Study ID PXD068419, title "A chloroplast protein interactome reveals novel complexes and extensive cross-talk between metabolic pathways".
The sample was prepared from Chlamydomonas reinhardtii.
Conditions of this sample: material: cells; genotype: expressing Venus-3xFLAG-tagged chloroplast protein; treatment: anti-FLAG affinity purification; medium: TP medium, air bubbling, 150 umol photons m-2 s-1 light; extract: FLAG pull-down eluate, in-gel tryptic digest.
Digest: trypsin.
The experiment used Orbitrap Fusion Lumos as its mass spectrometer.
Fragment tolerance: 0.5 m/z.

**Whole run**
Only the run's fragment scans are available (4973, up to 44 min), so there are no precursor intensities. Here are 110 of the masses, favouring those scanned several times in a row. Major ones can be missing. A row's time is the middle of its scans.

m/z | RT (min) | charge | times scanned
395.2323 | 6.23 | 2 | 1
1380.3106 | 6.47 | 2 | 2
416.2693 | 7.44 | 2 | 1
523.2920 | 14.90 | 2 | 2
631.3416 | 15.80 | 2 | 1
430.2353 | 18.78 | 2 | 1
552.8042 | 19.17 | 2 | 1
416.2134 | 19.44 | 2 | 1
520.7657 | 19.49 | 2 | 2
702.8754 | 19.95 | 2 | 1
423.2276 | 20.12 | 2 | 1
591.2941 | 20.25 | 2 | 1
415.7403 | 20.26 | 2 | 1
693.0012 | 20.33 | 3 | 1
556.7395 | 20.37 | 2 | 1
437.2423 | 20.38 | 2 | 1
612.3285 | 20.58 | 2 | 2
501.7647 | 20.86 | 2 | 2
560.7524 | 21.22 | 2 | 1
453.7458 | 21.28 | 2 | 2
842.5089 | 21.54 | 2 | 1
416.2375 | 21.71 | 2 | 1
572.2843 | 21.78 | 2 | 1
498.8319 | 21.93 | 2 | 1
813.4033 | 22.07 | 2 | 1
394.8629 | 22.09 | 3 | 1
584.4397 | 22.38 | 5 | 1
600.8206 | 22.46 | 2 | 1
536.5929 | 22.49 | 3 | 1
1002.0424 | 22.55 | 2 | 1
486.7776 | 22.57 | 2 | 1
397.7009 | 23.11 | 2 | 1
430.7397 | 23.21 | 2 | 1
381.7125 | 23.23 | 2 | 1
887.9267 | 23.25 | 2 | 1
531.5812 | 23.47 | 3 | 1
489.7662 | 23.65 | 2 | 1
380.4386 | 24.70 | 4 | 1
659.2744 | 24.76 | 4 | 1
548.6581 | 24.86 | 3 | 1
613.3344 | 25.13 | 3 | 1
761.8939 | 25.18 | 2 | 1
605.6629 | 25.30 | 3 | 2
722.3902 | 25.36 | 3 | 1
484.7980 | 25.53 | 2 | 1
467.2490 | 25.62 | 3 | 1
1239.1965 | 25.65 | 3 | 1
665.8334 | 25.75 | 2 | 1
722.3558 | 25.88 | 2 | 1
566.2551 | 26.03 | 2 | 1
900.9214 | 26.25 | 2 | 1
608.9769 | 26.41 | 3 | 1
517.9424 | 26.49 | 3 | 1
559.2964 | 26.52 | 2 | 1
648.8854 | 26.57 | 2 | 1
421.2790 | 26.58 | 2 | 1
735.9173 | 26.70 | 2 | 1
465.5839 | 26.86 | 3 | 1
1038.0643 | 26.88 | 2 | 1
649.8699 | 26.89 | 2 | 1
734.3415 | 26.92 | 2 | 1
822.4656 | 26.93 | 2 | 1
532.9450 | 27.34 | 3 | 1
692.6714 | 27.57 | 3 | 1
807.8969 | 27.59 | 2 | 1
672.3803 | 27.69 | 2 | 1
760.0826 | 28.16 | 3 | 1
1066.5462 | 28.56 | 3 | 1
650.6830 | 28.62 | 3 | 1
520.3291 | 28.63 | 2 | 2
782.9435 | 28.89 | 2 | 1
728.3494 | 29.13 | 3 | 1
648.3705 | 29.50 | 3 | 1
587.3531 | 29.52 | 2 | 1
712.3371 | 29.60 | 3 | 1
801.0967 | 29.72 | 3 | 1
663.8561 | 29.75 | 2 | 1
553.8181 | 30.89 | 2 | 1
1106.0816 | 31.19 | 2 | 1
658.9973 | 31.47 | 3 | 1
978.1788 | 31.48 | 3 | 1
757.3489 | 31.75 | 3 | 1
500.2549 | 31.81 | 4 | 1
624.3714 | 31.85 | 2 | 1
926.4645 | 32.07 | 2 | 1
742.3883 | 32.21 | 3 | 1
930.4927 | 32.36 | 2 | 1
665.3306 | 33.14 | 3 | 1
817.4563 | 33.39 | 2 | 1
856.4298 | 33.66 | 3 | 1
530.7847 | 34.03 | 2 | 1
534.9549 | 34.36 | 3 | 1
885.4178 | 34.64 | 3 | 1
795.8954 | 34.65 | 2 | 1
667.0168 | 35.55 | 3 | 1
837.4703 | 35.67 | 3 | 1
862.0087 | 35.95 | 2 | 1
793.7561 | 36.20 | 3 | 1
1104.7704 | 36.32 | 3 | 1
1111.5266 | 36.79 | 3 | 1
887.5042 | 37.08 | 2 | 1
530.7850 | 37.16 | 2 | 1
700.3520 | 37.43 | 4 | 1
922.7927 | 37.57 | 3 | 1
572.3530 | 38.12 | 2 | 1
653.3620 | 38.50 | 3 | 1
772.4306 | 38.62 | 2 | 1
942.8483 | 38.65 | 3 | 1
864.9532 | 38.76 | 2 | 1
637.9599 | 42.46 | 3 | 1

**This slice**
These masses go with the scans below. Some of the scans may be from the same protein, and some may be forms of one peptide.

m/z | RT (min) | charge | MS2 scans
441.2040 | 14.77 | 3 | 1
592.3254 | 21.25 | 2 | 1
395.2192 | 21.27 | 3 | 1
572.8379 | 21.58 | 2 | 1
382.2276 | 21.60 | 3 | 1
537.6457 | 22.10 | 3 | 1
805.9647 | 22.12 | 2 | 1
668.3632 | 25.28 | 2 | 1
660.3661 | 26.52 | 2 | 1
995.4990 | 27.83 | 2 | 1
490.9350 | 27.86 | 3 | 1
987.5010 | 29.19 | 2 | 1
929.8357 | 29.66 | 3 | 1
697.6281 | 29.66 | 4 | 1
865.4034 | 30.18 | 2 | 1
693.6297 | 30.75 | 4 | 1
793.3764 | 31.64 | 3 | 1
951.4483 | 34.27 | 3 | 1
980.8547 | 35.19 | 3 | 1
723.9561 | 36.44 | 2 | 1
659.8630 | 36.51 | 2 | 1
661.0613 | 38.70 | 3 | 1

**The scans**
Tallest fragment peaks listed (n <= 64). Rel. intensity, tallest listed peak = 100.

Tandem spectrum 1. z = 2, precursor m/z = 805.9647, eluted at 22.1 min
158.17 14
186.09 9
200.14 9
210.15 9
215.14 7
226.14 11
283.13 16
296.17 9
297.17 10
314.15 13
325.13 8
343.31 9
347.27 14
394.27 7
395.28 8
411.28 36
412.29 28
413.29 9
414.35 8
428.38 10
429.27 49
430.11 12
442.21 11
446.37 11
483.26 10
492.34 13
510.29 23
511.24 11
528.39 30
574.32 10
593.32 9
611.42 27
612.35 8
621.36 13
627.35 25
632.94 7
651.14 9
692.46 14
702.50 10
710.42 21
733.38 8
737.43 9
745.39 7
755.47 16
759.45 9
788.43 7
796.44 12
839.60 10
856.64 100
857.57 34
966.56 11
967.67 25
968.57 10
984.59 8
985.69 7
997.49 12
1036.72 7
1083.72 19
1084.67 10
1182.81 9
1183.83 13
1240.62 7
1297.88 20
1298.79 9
Peak annotations:
347.27  y3
446.37  y4
574.32  y5
702.50  y6
759.45  y7
856.64  y8
984.59  y9
1083.72  y10
1182.81  y11
1297.88  y12
186.09  b2
314.15  b3
429.27  b4
528.39  b5
627.35  b6
755.47  b7
632.94  b12++
428.38  y4-H2O
839.60  y8-NH3
966.56  y9-H2O
967.67  y9-NH3
296.17  b3-H2O
297.17  b3-NH3
411.28  b4-H2O
510.29  b5-H2O
737.43  b7-H2O
158.17  a2
430.11  b4 M+1
857.57  y8 M+1
968.57  y9-NH3 M+1
1084.67  y10 M+1
1298.79  y12 M+1
Proposed sequence: NAKDVVQPGQKVTVK (very strong, 99%)
Source protein: Polyprotein of EF-Ts, chloroplastic (PETs, A8J637)

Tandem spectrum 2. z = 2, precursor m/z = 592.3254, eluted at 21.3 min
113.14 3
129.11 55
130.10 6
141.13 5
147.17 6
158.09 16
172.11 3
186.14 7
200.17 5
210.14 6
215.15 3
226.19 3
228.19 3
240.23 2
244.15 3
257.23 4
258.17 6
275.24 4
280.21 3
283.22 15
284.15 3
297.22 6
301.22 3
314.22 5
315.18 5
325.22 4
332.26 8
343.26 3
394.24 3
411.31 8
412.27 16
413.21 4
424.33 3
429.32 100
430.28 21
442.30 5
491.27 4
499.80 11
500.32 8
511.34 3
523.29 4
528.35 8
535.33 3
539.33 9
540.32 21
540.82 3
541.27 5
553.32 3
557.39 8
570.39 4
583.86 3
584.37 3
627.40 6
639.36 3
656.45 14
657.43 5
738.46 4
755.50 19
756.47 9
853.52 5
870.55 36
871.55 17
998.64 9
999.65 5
Compared with scan 1, the neutral mass is about 427.28 Da lighter. Shared peaks include that scan's b2, b5 and b6. Shifted by that mass: that scan's y5 to 147.17 (y1 here), y6 to 275.24 (y2 here), y7 to 332.26 (y3 here), y9 to 557.39 (y5 here), y10 to 656.45 (y6 here).
Peak annotations:
147.17  y1
275.24  y2
332.26  y3
557.39  y5
656.45  y6
870.55  y8
998.64  y9
499.80  y9++
535.33  y10++
186.14  b2
528.35  b5
627.40  b6
129.11  y1-H2O
257.23  y2-H2O
258.17  y2-NH3
539.33  y5-H2O
540.32  y5-NH3
853.52  y8-NH3
297.22  b3-NH3
511.34  b5-NH3
158.09  a2
412.27  b4-NH3 or y4-NH3
429.32  y4 or b4
755.50  y7 or b7
657.43  y6 M+1
871.55  y8 M+1
999.65  y9 M+1
Proposed sequence: NAKDVVQPGQK (very strong, 99%)
Source protein: Polyprotein of EF-Ts, chloroplastic (PETs, A8J637)

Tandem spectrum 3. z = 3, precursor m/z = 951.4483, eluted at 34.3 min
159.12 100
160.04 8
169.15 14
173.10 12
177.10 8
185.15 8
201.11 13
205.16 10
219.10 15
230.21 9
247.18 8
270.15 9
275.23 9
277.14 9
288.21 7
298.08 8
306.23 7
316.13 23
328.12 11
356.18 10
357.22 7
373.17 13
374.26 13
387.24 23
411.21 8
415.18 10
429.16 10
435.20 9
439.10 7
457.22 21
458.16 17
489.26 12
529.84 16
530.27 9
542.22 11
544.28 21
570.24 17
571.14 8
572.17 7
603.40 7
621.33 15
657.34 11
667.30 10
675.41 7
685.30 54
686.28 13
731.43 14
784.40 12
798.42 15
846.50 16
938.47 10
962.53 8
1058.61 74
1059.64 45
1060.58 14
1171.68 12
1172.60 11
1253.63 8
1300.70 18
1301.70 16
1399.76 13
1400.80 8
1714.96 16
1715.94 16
Peak annotations:
275.23  y2
489.26  y4
731.43  y6
846.50  y7
1058.61  y9
529.84  y9++
1171.68  y10
1300.70  y11
1399.76  y12
1714.96  y15
201.11  b2
387.24  b3
657.34  b6-NH3
173.10  a2
159.12  W immonium
1059.64  y9 M+1
1172.60  y10 M+1
1301.70  y11 M+1
1400.80  y12 M+1
1715.94  y15 M+1
Proposed sequence: AEWADTGFEMPAFVELPDDELDVKK (very strong, 99%)
Source protein: Polyprotein of EF-Ts, chloroplastic (PETs, A8J637)

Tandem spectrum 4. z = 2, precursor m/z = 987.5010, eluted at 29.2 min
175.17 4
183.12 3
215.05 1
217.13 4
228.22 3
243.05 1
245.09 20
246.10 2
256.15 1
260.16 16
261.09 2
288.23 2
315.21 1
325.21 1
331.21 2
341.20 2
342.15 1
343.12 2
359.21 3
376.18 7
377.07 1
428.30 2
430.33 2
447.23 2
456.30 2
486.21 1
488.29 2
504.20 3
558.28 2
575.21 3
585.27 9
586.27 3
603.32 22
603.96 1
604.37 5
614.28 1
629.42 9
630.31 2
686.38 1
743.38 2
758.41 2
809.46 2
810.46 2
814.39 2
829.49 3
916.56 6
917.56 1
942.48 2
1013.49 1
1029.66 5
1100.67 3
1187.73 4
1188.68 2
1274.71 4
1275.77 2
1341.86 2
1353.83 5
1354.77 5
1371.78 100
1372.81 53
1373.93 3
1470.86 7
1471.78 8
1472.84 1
Peak annotations:
175.17  y1
288.23  y2
359.21  y3
430.33  y4
629.42  y6
829.49  y8
916.56  y9
1029.66  y10
1100.67  y11
1187.73  y12
1274.71  y13
1371.78  y14
1470.86  y15
245.09  b2
376.18  b3
504.20  b4
603.32  b5
1353.83  y14-H2O
585.27  b5-H2O
217.13  a2
575.21  a5
377.07  b3 M+1
630.31  y6 M+1
917.56  y9 M+1
1275.77  y13 M+1
1372.81  y14 M+1
1471.78  y15 M+1
Proposed sequence: DEMKVPSSALSAEAQAALR (very strong, 99%)
Source protein: Polyprotein of EF-Ts, chloroplastic (PETs, A8J637)

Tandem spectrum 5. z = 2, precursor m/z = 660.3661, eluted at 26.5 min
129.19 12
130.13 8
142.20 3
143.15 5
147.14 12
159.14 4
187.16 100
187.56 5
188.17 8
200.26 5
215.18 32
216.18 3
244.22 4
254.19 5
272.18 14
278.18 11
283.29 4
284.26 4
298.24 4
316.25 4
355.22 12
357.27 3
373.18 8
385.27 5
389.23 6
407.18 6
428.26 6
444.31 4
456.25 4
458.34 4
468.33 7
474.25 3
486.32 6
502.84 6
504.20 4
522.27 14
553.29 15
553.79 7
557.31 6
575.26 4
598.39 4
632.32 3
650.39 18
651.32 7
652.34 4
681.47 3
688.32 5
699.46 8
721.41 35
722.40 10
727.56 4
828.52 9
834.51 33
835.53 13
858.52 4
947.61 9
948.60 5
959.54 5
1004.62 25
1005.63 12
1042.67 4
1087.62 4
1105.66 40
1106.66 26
Peak annotations:
147.14  y1
278.18  y2
407.18  y3
522.27  y4
650.39  y5
721.41  y6
834.51  y7
947.61  y8
1004.62  y9
502.84  y9++
1105.66  y10
553.29  y10++
215.18  b2
316.25  b3
373.18  b4
486.32  b5
1042.67  b10
129.19  y1-H2O
389.23  y3-H2O
504.20  y4-H2O
632.32  y5-H2O
1087.62  y10-H2O
298.24  b3-H2O
355.22  b4-H2O
468.33  b5-H2O
187.16  a2
458.34  a5
651.32  y5 M+1
722.40  y6 M+1
835.53  y7 M+1
948.60  y8 M+1
1005.63  y9 M+1
1106.66  y10 M+1
Proposed sequence: TLTGLLAKDEMK (very strong, 99%)
Source protein: Polyprotein of EF-Ts, chloroplastic (PETs, A8J637)

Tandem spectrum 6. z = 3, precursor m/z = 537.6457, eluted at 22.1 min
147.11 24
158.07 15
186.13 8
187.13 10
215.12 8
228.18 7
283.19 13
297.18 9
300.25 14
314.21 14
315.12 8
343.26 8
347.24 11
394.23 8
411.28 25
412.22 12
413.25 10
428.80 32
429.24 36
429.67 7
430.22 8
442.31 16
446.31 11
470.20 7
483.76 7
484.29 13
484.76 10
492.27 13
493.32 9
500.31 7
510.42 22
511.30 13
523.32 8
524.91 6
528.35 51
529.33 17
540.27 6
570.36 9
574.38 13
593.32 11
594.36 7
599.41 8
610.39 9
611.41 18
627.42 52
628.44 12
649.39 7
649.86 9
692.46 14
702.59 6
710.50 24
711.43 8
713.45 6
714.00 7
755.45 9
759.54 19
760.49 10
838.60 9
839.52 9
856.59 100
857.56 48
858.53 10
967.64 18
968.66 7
Same neutral mass as scan 1, at another charge and at about the same time. Recurring here: that scan's b6, b7, y3, y4, y5, y6, y7 and y8.
Peak annotations:
147.11  y1
347.24  y3
446.31  y4
574.38  y5
702.59  y6
759.54  y7
856.59  y8
428.80  y8++
649.86  y12++
713.45  y13++
186.13  b2
314.21  b3
429.24  b4
215.12  b4++
528.35  b5
627.42  b6
755.45  b7
228.18  y2-H2O
839.52  y8-NH3
297.18  b3-NH3
411.28  b4-H2O
610.39  b6-NH3
500.31  a5
599.41  a6
158.07  a2 or b3++
529.33  b5 M+1
628.44  b6 M+1
760.49  y7 M+1
857.56  y8 M+1
Proposed sequence: NAKDVVQPGQKVTVK (very strong, 99%)
Source protein: Polyprotein of EF-Ts, chloroplastic (PETs, A8J637)

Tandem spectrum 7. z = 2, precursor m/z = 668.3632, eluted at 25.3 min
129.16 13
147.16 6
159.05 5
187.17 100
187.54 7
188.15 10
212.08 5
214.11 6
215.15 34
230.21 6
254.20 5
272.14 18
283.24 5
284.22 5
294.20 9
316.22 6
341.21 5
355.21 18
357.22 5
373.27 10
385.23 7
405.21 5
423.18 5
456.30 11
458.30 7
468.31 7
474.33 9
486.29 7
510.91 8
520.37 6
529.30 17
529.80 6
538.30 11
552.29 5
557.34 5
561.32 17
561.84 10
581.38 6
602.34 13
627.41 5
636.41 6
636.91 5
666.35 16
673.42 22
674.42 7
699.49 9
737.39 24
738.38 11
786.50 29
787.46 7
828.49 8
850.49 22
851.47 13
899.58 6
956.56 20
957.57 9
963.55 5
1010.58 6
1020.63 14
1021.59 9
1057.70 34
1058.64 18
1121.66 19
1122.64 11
Relative to scan 5, the neutral mass is about 15.99 Da heavier. Shared peaks include that scan's b2, b3, b4, b5 and y1. Shifted by that mass: that scan's y2 to 294.20, y3 to 423.18, y4 to 538.30, y5 to 666.35, y6 to 737.39.
Peak annotations:
147.16  y1
294.20  y2
423.18  y3
538.30  y4
666.35  y5
737.39  y6
850.49  y7
963.55  y8
1020.63  y9
510.91  y9++
1121.66  y10
561.32  y10++
215.15  b2
316.22  b3
373.27  b4
486.29  b5
129.16  y1-H2O
405.21  y3-H2O
355.21  b4-H2O
468.31  b5-H2O
581.38  b6-H2O
187.17  a2
458.30  a5
738.38  y6 M+1
851.47  y7 M+1
1021.59  y9 M+1
1122.64  y10 M+1
Proposed sequence: TLTGLLAKDEM[+15.9949]K (very strong, 99%)
Source protein: Polyprotein of EF-Ts, chloroplastic (PETs, A8J637)

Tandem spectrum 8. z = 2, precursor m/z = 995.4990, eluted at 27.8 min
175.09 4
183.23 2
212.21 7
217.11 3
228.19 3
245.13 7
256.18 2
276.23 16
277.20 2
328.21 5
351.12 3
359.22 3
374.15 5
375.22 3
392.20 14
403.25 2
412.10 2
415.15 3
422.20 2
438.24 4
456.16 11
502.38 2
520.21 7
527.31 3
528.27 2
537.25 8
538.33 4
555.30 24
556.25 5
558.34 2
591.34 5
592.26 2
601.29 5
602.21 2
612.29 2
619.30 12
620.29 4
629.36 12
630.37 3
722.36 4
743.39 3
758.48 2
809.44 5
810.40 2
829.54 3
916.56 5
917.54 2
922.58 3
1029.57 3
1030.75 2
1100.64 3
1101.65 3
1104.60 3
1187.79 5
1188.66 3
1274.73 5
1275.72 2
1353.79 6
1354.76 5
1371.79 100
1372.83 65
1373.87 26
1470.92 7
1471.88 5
Compared with scan 4, the neutral mass is about 16.00 Da heavier. Shared peaks include that scan's y8, y9, y10, y11, y12, y13, y14 and y15. Shifted by that mass: that scan's b3 to 392.20, b4 to 520.21, b5 to 619.30.
Peak annotations:
175.09  y1
359.22  y3
558.34  y5
629.36  y6
758.48  y7
829.54  y8
916.56  y9
1029.57  y10
1100.64  y11
1187.79  y12
1274.73  y13
1371.79  y14
1470.92  y15
245.13  b2
392.20  b3
520.21  b4
619.30  b5
1353.79  y14-H2O
374.15  b3-H2O
601.29  b5-H2O
217.11  a2
591.34  a5
620.29  b5 M+1
630.37  y6 M+1
917.54  y9 M+1
1030.75  y10 M+1
1101.65  y11 M+1
1188.66  y12 M+1
1275.72  y13 M+1
1372.83  y14 M+1
1471.88  y15 M+1
Proposed sequence: DEM[+15.9949]KVPSSALSAEAQAALR (very strong, 99%)
Source protein: Polyprotein of EF-Ts, chloroplastic (PETs, A8J637)

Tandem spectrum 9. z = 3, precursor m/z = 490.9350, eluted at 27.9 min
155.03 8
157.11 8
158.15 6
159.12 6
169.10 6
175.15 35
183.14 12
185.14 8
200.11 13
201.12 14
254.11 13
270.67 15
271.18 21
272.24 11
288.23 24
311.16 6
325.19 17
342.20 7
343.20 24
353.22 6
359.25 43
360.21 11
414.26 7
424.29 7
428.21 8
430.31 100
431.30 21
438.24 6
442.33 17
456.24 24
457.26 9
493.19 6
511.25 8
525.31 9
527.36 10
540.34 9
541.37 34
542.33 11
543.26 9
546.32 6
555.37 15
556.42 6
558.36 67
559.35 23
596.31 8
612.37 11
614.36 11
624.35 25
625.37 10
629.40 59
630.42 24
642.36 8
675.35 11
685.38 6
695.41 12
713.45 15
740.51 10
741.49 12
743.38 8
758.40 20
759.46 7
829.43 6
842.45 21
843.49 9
Compared with scan 4, this peptide measures about 503.20 Da lighter. Recurring here: that scan's y1, y2, y3, y4, y6 and y8.
Peak annotations:
175.15  y1
288.23  y2
359.25  y3
430.31  y4
558.36  y5
629.40  y6
758.40  y7
829.43  y8
442.33  b5
555.37  b6
642.36  b7
713.45  b8
842.45  b9
157.11  y1-H2O
271.18  y2-NH3
342.20  y3-NH3
540.34  y5-H2O
541.37  y5-NH3
612.37  y6-NH3
353.22  b4-H2O
424.29  b5-H2O
624.35  b7-H2O
695.41  b8-H2O
169.10  a2
343.20  a4
414.26  a5
527.36  a6
360.21  y3 M+1
431.30  y4 M+1
542.33  y5-NH3 M+1
556.42  b6 M+1
559.35  y5 M+1
625.37  b7-H2O M+1
630.42  y6 M+1
759.46  y7 M+1
843.49  b9 M+1
Proposed sequence: VPSSALSAEAQAALR (very strong, 99%)
Source protein: Polyprotein of EF-Ts, chloroplastic (PETs, A8J637)

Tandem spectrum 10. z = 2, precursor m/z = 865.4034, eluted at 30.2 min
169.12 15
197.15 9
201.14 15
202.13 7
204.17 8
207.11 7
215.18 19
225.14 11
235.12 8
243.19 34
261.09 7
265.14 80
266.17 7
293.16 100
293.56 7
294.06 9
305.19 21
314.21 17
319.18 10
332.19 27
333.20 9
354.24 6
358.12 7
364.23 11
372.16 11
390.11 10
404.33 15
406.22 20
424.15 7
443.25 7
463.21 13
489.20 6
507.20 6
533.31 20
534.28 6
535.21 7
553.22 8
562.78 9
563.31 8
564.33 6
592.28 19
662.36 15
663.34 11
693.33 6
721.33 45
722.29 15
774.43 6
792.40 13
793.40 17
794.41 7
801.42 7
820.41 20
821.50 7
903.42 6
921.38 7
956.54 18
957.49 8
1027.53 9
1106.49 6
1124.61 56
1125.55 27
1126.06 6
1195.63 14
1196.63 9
Peak annotations:
204.17  y2
305.19  y3
404.33  y4
533.31  y5
662.36  y6
793.40  y7
956.54  y8
1027.53  y9
1124.61  y10
562.78  y10++
1195.63  y11
293.16  b2
406.22  b3
535.21  b4
774.43  b7
1106.49  y10-H2O
265.14  a2
507.20  a4
534.28  y5 M+1
794.41  y7 M+1
957.49  y8 M+1
1125.55  y10 M+1
1196.63  y11 M+1
Proposed sequence: YELEAPAYMEEVTGK (very strong, 99%)
Source protein: Polyprotein of EF-Ts, chloroplastic (PETs, A8J637)

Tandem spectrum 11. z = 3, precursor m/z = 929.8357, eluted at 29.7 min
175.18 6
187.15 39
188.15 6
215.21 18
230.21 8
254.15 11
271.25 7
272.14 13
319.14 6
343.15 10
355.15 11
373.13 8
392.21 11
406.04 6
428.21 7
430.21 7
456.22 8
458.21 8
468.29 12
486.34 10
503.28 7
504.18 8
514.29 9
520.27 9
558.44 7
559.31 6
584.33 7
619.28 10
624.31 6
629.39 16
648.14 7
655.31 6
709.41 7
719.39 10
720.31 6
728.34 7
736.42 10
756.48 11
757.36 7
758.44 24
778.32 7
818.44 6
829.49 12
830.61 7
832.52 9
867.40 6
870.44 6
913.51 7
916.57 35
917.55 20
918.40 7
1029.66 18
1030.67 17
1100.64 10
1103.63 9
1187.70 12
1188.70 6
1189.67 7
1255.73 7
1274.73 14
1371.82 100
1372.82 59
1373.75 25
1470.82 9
Compared with scan 8, this peptide measures about 797.50 Da heavier. Recurring here: that scan's y8, y9, y10, y11, y12, y13, y14 and y15. Shifted by that mass: that scan's b3 to 1189.67 (b11 here).
Peak annotations:
175.18  y1
430.21  y4
558.44  y5
629.39  y6
758.44  y7
829.49  y8
916.57  y9
1029.66  y10
1100.64  y11
1187.70  y12
1274.73  y13
1371.82  y14
1470.82  y15
215.21  b2
373.13  b4
486.34  b5
913.51  b9
1189.67  b11
271.25  y2-NH3
468.29  b5-H2O
187.15  a2
830.61  y8 M+1
917.55  y9 M+1
1188.70  y12 M+1
1372.82  y14 M+1
Proposed sequence: TLTGLLAKDEM[+15.9949]KVPSSALSAEAQAALR (very strong, 98%)
Source protein: Polyprotein of EF-Ts, chloroplastic (PETs, A8J637)

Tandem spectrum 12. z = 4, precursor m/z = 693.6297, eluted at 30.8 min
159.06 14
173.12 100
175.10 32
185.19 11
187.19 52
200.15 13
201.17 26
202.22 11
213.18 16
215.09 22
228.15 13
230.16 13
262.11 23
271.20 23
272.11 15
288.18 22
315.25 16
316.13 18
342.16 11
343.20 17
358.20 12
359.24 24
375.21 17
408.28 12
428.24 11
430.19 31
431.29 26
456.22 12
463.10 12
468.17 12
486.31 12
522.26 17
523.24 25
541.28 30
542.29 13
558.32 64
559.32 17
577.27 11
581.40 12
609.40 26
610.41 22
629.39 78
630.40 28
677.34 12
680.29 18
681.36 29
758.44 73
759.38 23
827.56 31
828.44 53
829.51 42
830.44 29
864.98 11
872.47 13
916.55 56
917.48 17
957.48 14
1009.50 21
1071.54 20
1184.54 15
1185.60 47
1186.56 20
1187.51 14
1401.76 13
Relative to scan 11, the neutral mass is about 16.00 Da lighter. The peaks in common include scan 11's b2, b5, y1, y4, y5, y6, y7 and y9.
Peak annotations:
175.10  y1
288.18  y2
359.24  y3
430.19  y4
558.32  y5
629.39  y6
315.25  y6++
758.44  y7
916.55  y9
215.09  b2
316.13  b3
486.31  b5
522.26  b10++
271.20  y2-NH3
541.28  y5-NH3
677.34  y14-H2O++
581.40  b6-H2O
827.56  b16-H2O++
187.19  a2
542.29  y5-NH3 M+1
559.32  y5 M+1
630.40  y6 M+1
759.38  y7 M+1
917.48  y9 M+1
Proposed sequence: TLTGLLAKDEMKVPSSALSAEAQAALR (very strong, 99%)
Source protein: Polyprotein of EF-Ts, chloroplastic (PETs, A8J637)

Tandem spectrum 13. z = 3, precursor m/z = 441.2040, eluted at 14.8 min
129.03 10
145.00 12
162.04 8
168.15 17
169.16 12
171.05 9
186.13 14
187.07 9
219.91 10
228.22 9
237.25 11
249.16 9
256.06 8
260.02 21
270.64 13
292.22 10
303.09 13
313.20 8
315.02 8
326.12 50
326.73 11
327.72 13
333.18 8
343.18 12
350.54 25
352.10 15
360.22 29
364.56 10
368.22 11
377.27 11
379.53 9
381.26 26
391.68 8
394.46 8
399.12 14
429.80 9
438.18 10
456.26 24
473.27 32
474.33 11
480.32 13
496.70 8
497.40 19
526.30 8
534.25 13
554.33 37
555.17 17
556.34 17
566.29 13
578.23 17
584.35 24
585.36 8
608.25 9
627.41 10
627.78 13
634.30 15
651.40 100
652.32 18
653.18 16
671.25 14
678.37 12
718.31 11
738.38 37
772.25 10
Peak annotations: -
Proposed sequence: no confident match

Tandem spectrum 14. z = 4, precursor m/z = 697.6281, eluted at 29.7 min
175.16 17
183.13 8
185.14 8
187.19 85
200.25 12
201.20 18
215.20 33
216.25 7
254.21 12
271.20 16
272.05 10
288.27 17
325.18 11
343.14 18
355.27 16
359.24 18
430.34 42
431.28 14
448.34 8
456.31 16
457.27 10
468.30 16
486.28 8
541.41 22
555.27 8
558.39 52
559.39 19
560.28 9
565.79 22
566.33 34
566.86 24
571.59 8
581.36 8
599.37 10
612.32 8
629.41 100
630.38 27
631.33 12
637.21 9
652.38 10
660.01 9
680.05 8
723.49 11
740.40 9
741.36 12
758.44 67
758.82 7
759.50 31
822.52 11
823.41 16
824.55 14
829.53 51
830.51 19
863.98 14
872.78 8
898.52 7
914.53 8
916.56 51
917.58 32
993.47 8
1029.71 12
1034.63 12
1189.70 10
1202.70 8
Same neutral mass as scan 11, at another charge and at about the same time. Shared peaks include scan 11's y1, y4, y5, y6, y7, y8, y9 and y10.
Peak annotations:
175.16  y1
288.27  y2
359.24  y3
430.34  y4
558.39  y5
629.41  y6
758.44  y7
829.53  y8
916.56  y9
1029.71  y10
215.20  b2
486.28  b5
599.37  b6
1189.70  b11
271.20  y2-NH3
541.41  y5-NH3
898.52  y9-H2O
355.27  b4-H2O
468.30  b5-H2O
652.38  b7-H2O
448.34  b9-H2O++
187.19  a2
431.28  y4 M+1
559.39  y5 M+1
630.38  y6 M+1
830.51  y8 M+1
917.58  y9 M+1
Proposed sequence: TLTGLLAKDEM[+15.9949]KVPSSALSAEAQAALR (very strong, 99%)
Source protein: Polyprotein of EF-Ts, chloroplastic (PETs, A8J637)

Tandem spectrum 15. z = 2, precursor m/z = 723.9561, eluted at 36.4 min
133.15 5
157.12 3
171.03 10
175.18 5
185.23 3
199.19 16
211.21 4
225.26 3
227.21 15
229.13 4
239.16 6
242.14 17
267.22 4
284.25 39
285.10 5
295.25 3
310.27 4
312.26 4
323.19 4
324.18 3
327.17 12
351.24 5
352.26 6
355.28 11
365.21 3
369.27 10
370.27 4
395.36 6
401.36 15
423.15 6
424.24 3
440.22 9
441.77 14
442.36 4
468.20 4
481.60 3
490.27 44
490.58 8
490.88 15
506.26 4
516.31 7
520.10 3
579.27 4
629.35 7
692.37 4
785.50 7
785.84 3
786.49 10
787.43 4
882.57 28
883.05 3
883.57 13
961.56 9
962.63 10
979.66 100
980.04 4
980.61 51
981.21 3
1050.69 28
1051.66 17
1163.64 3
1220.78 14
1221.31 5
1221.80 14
Peak annotations:
175.18  y1
401.36  y3
516.31  y4
629.35  y5
785.50  y7
882.57  y8
441.77  y8++
979.66  y9
490.27  y9++
1050.69  y10
1220.78  y12
227.21  b2
284.25  b3
157.12  y1-H2O
961.56  y9-H2O
962.63  y9-NH3
267.22  b3-NH3
199.19  a2
369.27  a4
1051.66  y10 M+1
Proposed sequence: LLGLAPPGVLDLLR (very strong, 99%)
Source protein: Uncharacterized protein (CHLRE_12g491450v5, A0A2K3D231)

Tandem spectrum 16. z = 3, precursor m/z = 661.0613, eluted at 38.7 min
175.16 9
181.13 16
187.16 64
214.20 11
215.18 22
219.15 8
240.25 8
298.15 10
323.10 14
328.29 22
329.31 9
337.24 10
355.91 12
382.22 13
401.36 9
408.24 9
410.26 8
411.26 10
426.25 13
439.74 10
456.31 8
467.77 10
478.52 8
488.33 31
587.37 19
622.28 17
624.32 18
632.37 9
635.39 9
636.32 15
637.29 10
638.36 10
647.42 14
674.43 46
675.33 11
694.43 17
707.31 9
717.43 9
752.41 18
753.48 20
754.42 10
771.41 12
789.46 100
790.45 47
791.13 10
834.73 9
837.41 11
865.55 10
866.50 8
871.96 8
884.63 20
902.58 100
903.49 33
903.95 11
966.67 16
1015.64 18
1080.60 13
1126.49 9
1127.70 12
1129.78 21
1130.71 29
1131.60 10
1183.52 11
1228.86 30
Peak annotations:
175.16  y1
488.33  y4
587.37  y5
674.43  y6
789.46  y7
902.58  y8
1015.64  y9
1129.78  y10
1228.86  y11
215.18  b2
328.29  b3
456.31  b5
753.48  b8
966.67  b10
187.16  a2
675.33  y6 M+1
754.42  b8 M+1
790.45  y7 M+1
903.49  y8 M+1
Proposed sequence: TILAGPTVVNIIDSVLLSR (very strong, 99%)
Source protein: FAS1 domain-containing protein (CHLRE_06g278170v5, A0A2K3DP33)

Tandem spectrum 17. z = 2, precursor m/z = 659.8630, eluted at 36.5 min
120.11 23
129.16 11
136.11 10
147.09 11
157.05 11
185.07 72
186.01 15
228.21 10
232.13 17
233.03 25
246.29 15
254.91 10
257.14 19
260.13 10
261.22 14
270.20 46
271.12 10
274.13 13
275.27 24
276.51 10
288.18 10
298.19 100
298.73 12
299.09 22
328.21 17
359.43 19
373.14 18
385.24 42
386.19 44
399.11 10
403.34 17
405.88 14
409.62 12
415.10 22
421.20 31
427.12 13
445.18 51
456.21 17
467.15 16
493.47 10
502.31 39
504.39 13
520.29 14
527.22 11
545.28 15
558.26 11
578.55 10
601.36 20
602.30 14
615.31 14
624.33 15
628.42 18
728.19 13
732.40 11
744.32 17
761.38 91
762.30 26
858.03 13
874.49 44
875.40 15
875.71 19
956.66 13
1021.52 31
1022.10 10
Peak annotations:
147.09  y1
275.27  y2
403.34  y3
502.31  y4
601.36  y5
761.38  y6
874.49  y7
1021.52  y8
185.07  b2
298.19  b3
445.18  b4
558.26  b5
257.14  y2-H2O
385.24  y3-H2O
386.19  y3-NH3
744.32  y6-NH3
157.05  a2
270.20  a3
120.11  F immonium
762.30  y6 M+1
875.40  y7 M+1
Proposed sequence: [+42.0106]-AALFIC[+57.0215]VVQQK (very strong, 99%)
Source protein: Glutamine amidotransferase type-2 domain-containing protein (CHLRE_09g391171v5, A0A2K3DE63)

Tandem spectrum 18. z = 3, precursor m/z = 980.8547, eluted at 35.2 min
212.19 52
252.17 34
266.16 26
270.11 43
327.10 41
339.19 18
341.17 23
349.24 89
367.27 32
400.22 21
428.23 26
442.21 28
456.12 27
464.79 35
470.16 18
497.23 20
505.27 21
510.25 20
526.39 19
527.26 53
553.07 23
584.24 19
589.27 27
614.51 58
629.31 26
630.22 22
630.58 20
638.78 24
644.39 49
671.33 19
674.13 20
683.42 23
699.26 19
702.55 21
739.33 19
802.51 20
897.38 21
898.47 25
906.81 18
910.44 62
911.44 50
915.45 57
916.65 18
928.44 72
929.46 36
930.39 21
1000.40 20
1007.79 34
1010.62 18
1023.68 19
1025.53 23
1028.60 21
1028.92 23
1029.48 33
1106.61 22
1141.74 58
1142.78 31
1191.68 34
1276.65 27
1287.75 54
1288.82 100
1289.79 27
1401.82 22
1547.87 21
Peak annotations:
614.51  y5
1287.75  y11
644.39  y11++
1547.87  y13
327.10  b4
442.21  b5
589.27  b6
928.44  b10
1025.53  b11
1276.65  b14-H2O
638.78  b14-H2O++
910.44  b10-H2O or y16++
929.46  b10 M+1
Proposed sequence: TAGPDFGPNAPPATVFLPNDEAFKLLLK (strong, 90%)
Source protein: FAS1 domain-containing protein (CHLRE_06g278170v5, A0A2K3DP33)

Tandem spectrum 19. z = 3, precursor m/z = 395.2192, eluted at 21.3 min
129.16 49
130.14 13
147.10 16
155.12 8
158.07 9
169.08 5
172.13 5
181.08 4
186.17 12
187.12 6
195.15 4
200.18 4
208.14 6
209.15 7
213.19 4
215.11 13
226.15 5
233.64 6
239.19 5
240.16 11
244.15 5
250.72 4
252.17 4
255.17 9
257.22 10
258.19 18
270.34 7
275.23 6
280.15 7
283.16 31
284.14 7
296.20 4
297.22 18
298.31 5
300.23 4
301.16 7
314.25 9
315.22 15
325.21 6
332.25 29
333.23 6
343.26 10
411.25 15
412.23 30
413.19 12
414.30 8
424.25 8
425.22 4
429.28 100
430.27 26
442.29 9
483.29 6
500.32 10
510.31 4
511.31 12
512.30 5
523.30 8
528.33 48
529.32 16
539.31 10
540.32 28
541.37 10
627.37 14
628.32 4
The same neutral mass as scan 2, at another charge and at about the same time. Shared peaks include that scan's b2, b5, b6, y1, y2 and y3.
Peak annotations:
147.10  y1
275.23  y2
332.25  y3
186.17  b2
528.33  b5
627.37  b6
129.16  y1-H2O
257.22  y2-H2O
258.19  y2-NH3
315.22  y3-NH3
540.32  y5-NH3
169.08  b2-NH3
296.20  b3-H2O
297.22  b3-NH3
215.11  b4++ or y4++
411.25  b4-H2O or y4-H2O
412.23  b4-NH3 or y4-NH3
429.28  y4 or b4
529.32  b5 M+1
541.37  y5-NH3 M+1
628.32  b6 M+1
Proposed sequence: NAKDVVQPGQK (very strong, 99%)
Source protein: Polyprotein of EF-Ts, chloroplastic (PETs, A8J637)

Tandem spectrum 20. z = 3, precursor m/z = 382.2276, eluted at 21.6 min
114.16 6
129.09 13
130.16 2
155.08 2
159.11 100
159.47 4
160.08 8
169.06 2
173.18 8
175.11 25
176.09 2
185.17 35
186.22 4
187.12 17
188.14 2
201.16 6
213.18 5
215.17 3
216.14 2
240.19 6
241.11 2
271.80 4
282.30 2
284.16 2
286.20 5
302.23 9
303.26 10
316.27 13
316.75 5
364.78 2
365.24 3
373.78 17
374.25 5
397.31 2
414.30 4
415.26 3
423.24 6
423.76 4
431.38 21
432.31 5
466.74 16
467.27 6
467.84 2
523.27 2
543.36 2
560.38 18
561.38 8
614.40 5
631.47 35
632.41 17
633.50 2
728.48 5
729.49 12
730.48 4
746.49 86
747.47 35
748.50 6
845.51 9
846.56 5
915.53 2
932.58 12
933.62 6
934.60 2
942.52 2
Peak annotations:
175.11  y1
303.26  y2
431.38  y3
560.38  y4
631.47  y5
316.27  y5++
746.49  y6
373.78  y6++
845.51  y7
423.24  y7++
932.58  y8
466.74  y8++
523.27  y9++
213.18  b2
286.20  y2-NH3
543.36  y4-NH3
614.40  y5-NH3
728.48  y6-H2O
729.49  y6-NH3
284.16  b6-H2O++
185.17  a2
432.31  y3 M+1
561.38  y4 M+1
632.41  y5 M+1
730.48  y6-NH3 M+1
747.47  y6 M+1
846.56  y7 M+1
933.62  y8 M+1
Proposed sequence: VLSVDAEKKR (very strong, 99%)
Source protein: Polyprotein of EF-Ts, chloroplastic (PETs, A8J637)

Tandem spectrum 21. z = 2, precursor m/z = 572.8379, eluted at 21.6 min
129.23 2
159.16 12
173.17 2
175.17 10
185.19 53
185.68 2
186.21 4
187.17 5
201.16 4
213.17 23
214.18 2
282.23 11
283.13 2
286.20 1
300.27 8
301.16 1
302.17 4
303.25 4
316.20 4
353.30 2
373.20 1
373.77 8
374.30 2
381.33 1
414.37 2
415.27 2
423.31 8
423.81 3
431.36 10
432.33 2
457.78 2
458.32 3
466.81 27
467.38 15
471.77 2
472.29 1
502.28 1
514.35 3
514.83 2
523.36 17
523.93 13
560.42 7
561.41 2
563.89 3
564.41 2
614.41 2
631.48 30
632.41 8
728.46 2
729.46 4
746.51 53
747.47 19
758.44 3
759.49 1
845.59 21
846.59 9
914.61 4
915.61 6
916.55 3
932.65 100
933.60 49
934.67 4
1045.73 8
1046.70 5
Same neutral mass as scan 20, at another charge and at about the same time. Recurring here: that scan's y5++, y6, y6++, y7, y7++, y8, y8++ and y9++.
Peak annotations:
175.17  y1
303.25  y2
431.36  y3
560.42  y4
631.48  y5
316.20  y5++
746.51  y6
373.77  y6++
845.59  y7
423.31  y7++
932.65  y8
466.81  y8++
1045.73  y9
523.36  y9++
213.17  b2
300.27  b3
514.35  b5
614.41  y5-NH3
728.46  y6-H2O
729.46  y6-NH3
914.61  y8-H2O
915.61  y8-NH3
282.23  b3-H2O
381.33  b4-H2O
185.19  a2
563.89  p-H2O++
432.33  y3 M+1
561.41  y4 M+1
632.41  y5 M+1
747.47  y6 M+1
846.59  y7 M+1
916.55  y8-NH3 M+1
933.60  y8 M+1
1046.70  y9 M+1
Proposed sequence: VLSVDAEKKR (very strong, 99%)
Source protein: Polyprotein of EF-Ts, chloroplastic (PETs, A8J637)

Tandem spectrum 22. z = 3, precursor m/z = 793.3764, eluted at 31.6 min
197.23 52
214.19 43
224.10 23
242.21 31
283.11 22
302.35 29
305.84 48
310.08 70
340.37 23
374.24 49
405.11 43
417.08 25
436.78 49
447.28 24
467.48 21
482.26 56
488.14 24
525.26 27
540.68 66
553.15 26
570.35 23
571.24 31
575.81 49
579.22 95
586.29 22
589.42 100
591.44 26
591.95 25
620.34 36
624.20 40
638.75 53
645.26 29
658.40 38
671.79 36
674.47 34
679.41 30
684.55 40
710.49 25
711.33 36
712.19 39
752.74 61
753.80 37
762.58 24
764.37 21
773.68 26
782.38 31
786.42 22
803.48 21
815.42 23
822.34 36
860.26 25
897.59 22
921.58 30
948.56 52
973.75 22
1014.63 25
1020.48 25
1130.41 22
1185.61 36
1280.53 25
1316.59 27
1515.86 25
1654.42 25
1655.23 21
Peak annotations:
310.08  y2
482.26  y4
579.22  y5
575.81  y15+++
242.21  b2
782.38  b8
540.68  b10++
224.10  b2-H2O
764.37  b8-H2O
214.19  a2
710.49  y6 or y12-NH3++
Proposed sequence: QLLEGLAGC[+57.0215]HDVVEFMPGDYK (weak, 40%)
Source protein: Glutamine amidotransferase type-2 domain-containing protein (CHLRE_09g391171v5, A0A2K3DE63), if the peptide is right

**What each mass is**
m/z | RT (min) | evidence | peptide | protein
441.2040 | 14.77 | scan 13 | unassigned | -
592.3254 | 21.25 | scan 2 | NAKDVVQPGQK | PETs
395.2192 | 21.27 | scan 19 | NAKDVVQPGQK | PETs
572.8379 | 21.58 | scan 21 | VLSVDAEKKR | PETs
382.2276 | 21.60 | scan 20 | VLSVDAEKKR | PETs
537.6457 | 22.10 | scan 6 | NAKDVVQPGQKVTVK | PETs
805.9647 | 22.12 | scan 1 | NAKDVVQPGQKVTVK | PETs
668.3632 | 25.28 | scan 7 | TLTGLLAKDEM[+15.9949]K | PETs
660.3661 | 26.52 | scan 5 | TLTGLLAKDEMK | PETs
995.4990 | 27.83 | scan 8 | DEM[+15.9949]KVPSSALSAEAQAALR | PETs
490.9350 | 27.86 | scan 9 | VPSSALSAEAQAALR | PETs
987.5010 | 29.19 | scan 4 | DEMKVPSSALSAEAQAALR | PETs
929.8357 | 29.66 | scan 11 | TLTGLLAKDEM[+15.9949]KVPSSALSAEAQAALR | PETs
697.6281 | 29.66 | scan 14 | TLTGLLAKDEM[+15.9949]KVPSSALSAEAQAALR | PETs
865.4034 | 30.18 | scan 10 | YELEAPAYMEEVTGK | PETs
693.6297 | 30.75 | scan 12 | TLTGLLAKDEMKVPSSALSAEAQAALR | PETs
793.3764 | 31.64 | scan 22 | QLLEGLAGC[+57.0215]HDVVEFMPGDYK (only a guess) | Glutamine amidotransferase type-2 domain-containing protein (A0A2K3DE63), if the peptide is right
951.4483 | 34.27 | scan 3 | AEWADTGFEMPAFVELPDDELDVKK | PETs
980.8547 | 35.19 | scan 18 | TAGPDFGPNAPPATVFLPNDEAFKLLLK | FAS1 domain-containing protein (A0A2K3DP33)
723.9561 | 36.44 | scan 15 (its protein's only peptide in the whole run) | LLGLAPPGVLDLLR | Uncharacterized protein (A0A2K3D231) (rests on one peptide)
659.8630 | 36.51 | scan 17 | [+42.0106]-AALFIC[+57.0215]VVQQK | Glutamine amidotransferase type-2 domain-containing protein (A0A2K3DE63)
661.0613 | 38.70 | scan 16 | TILAGPTVVNIIDSVLLSR | FAS1 domain-containing protein (A0A2K3DP33)

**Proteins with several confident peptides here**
- Scans 1, 2, 3, 4, 5, 6, 7, 8, 9, 10, 11, 12, 14, 19, 20 and 21: 9 peptides of Polyprotein of EF-Ts, chloroplastic (PETs, A8J637). These scans cover residues 103-127, 219-233 and 252-303 of its 1013 residues.
- Scans 16 and 18: 2 peptides of FAS1 domain-containing protein (CHLRE_06g278170v5, A0A2K3DP33). These scans cover residues 76-103 and 540-558 of its 1299 residues.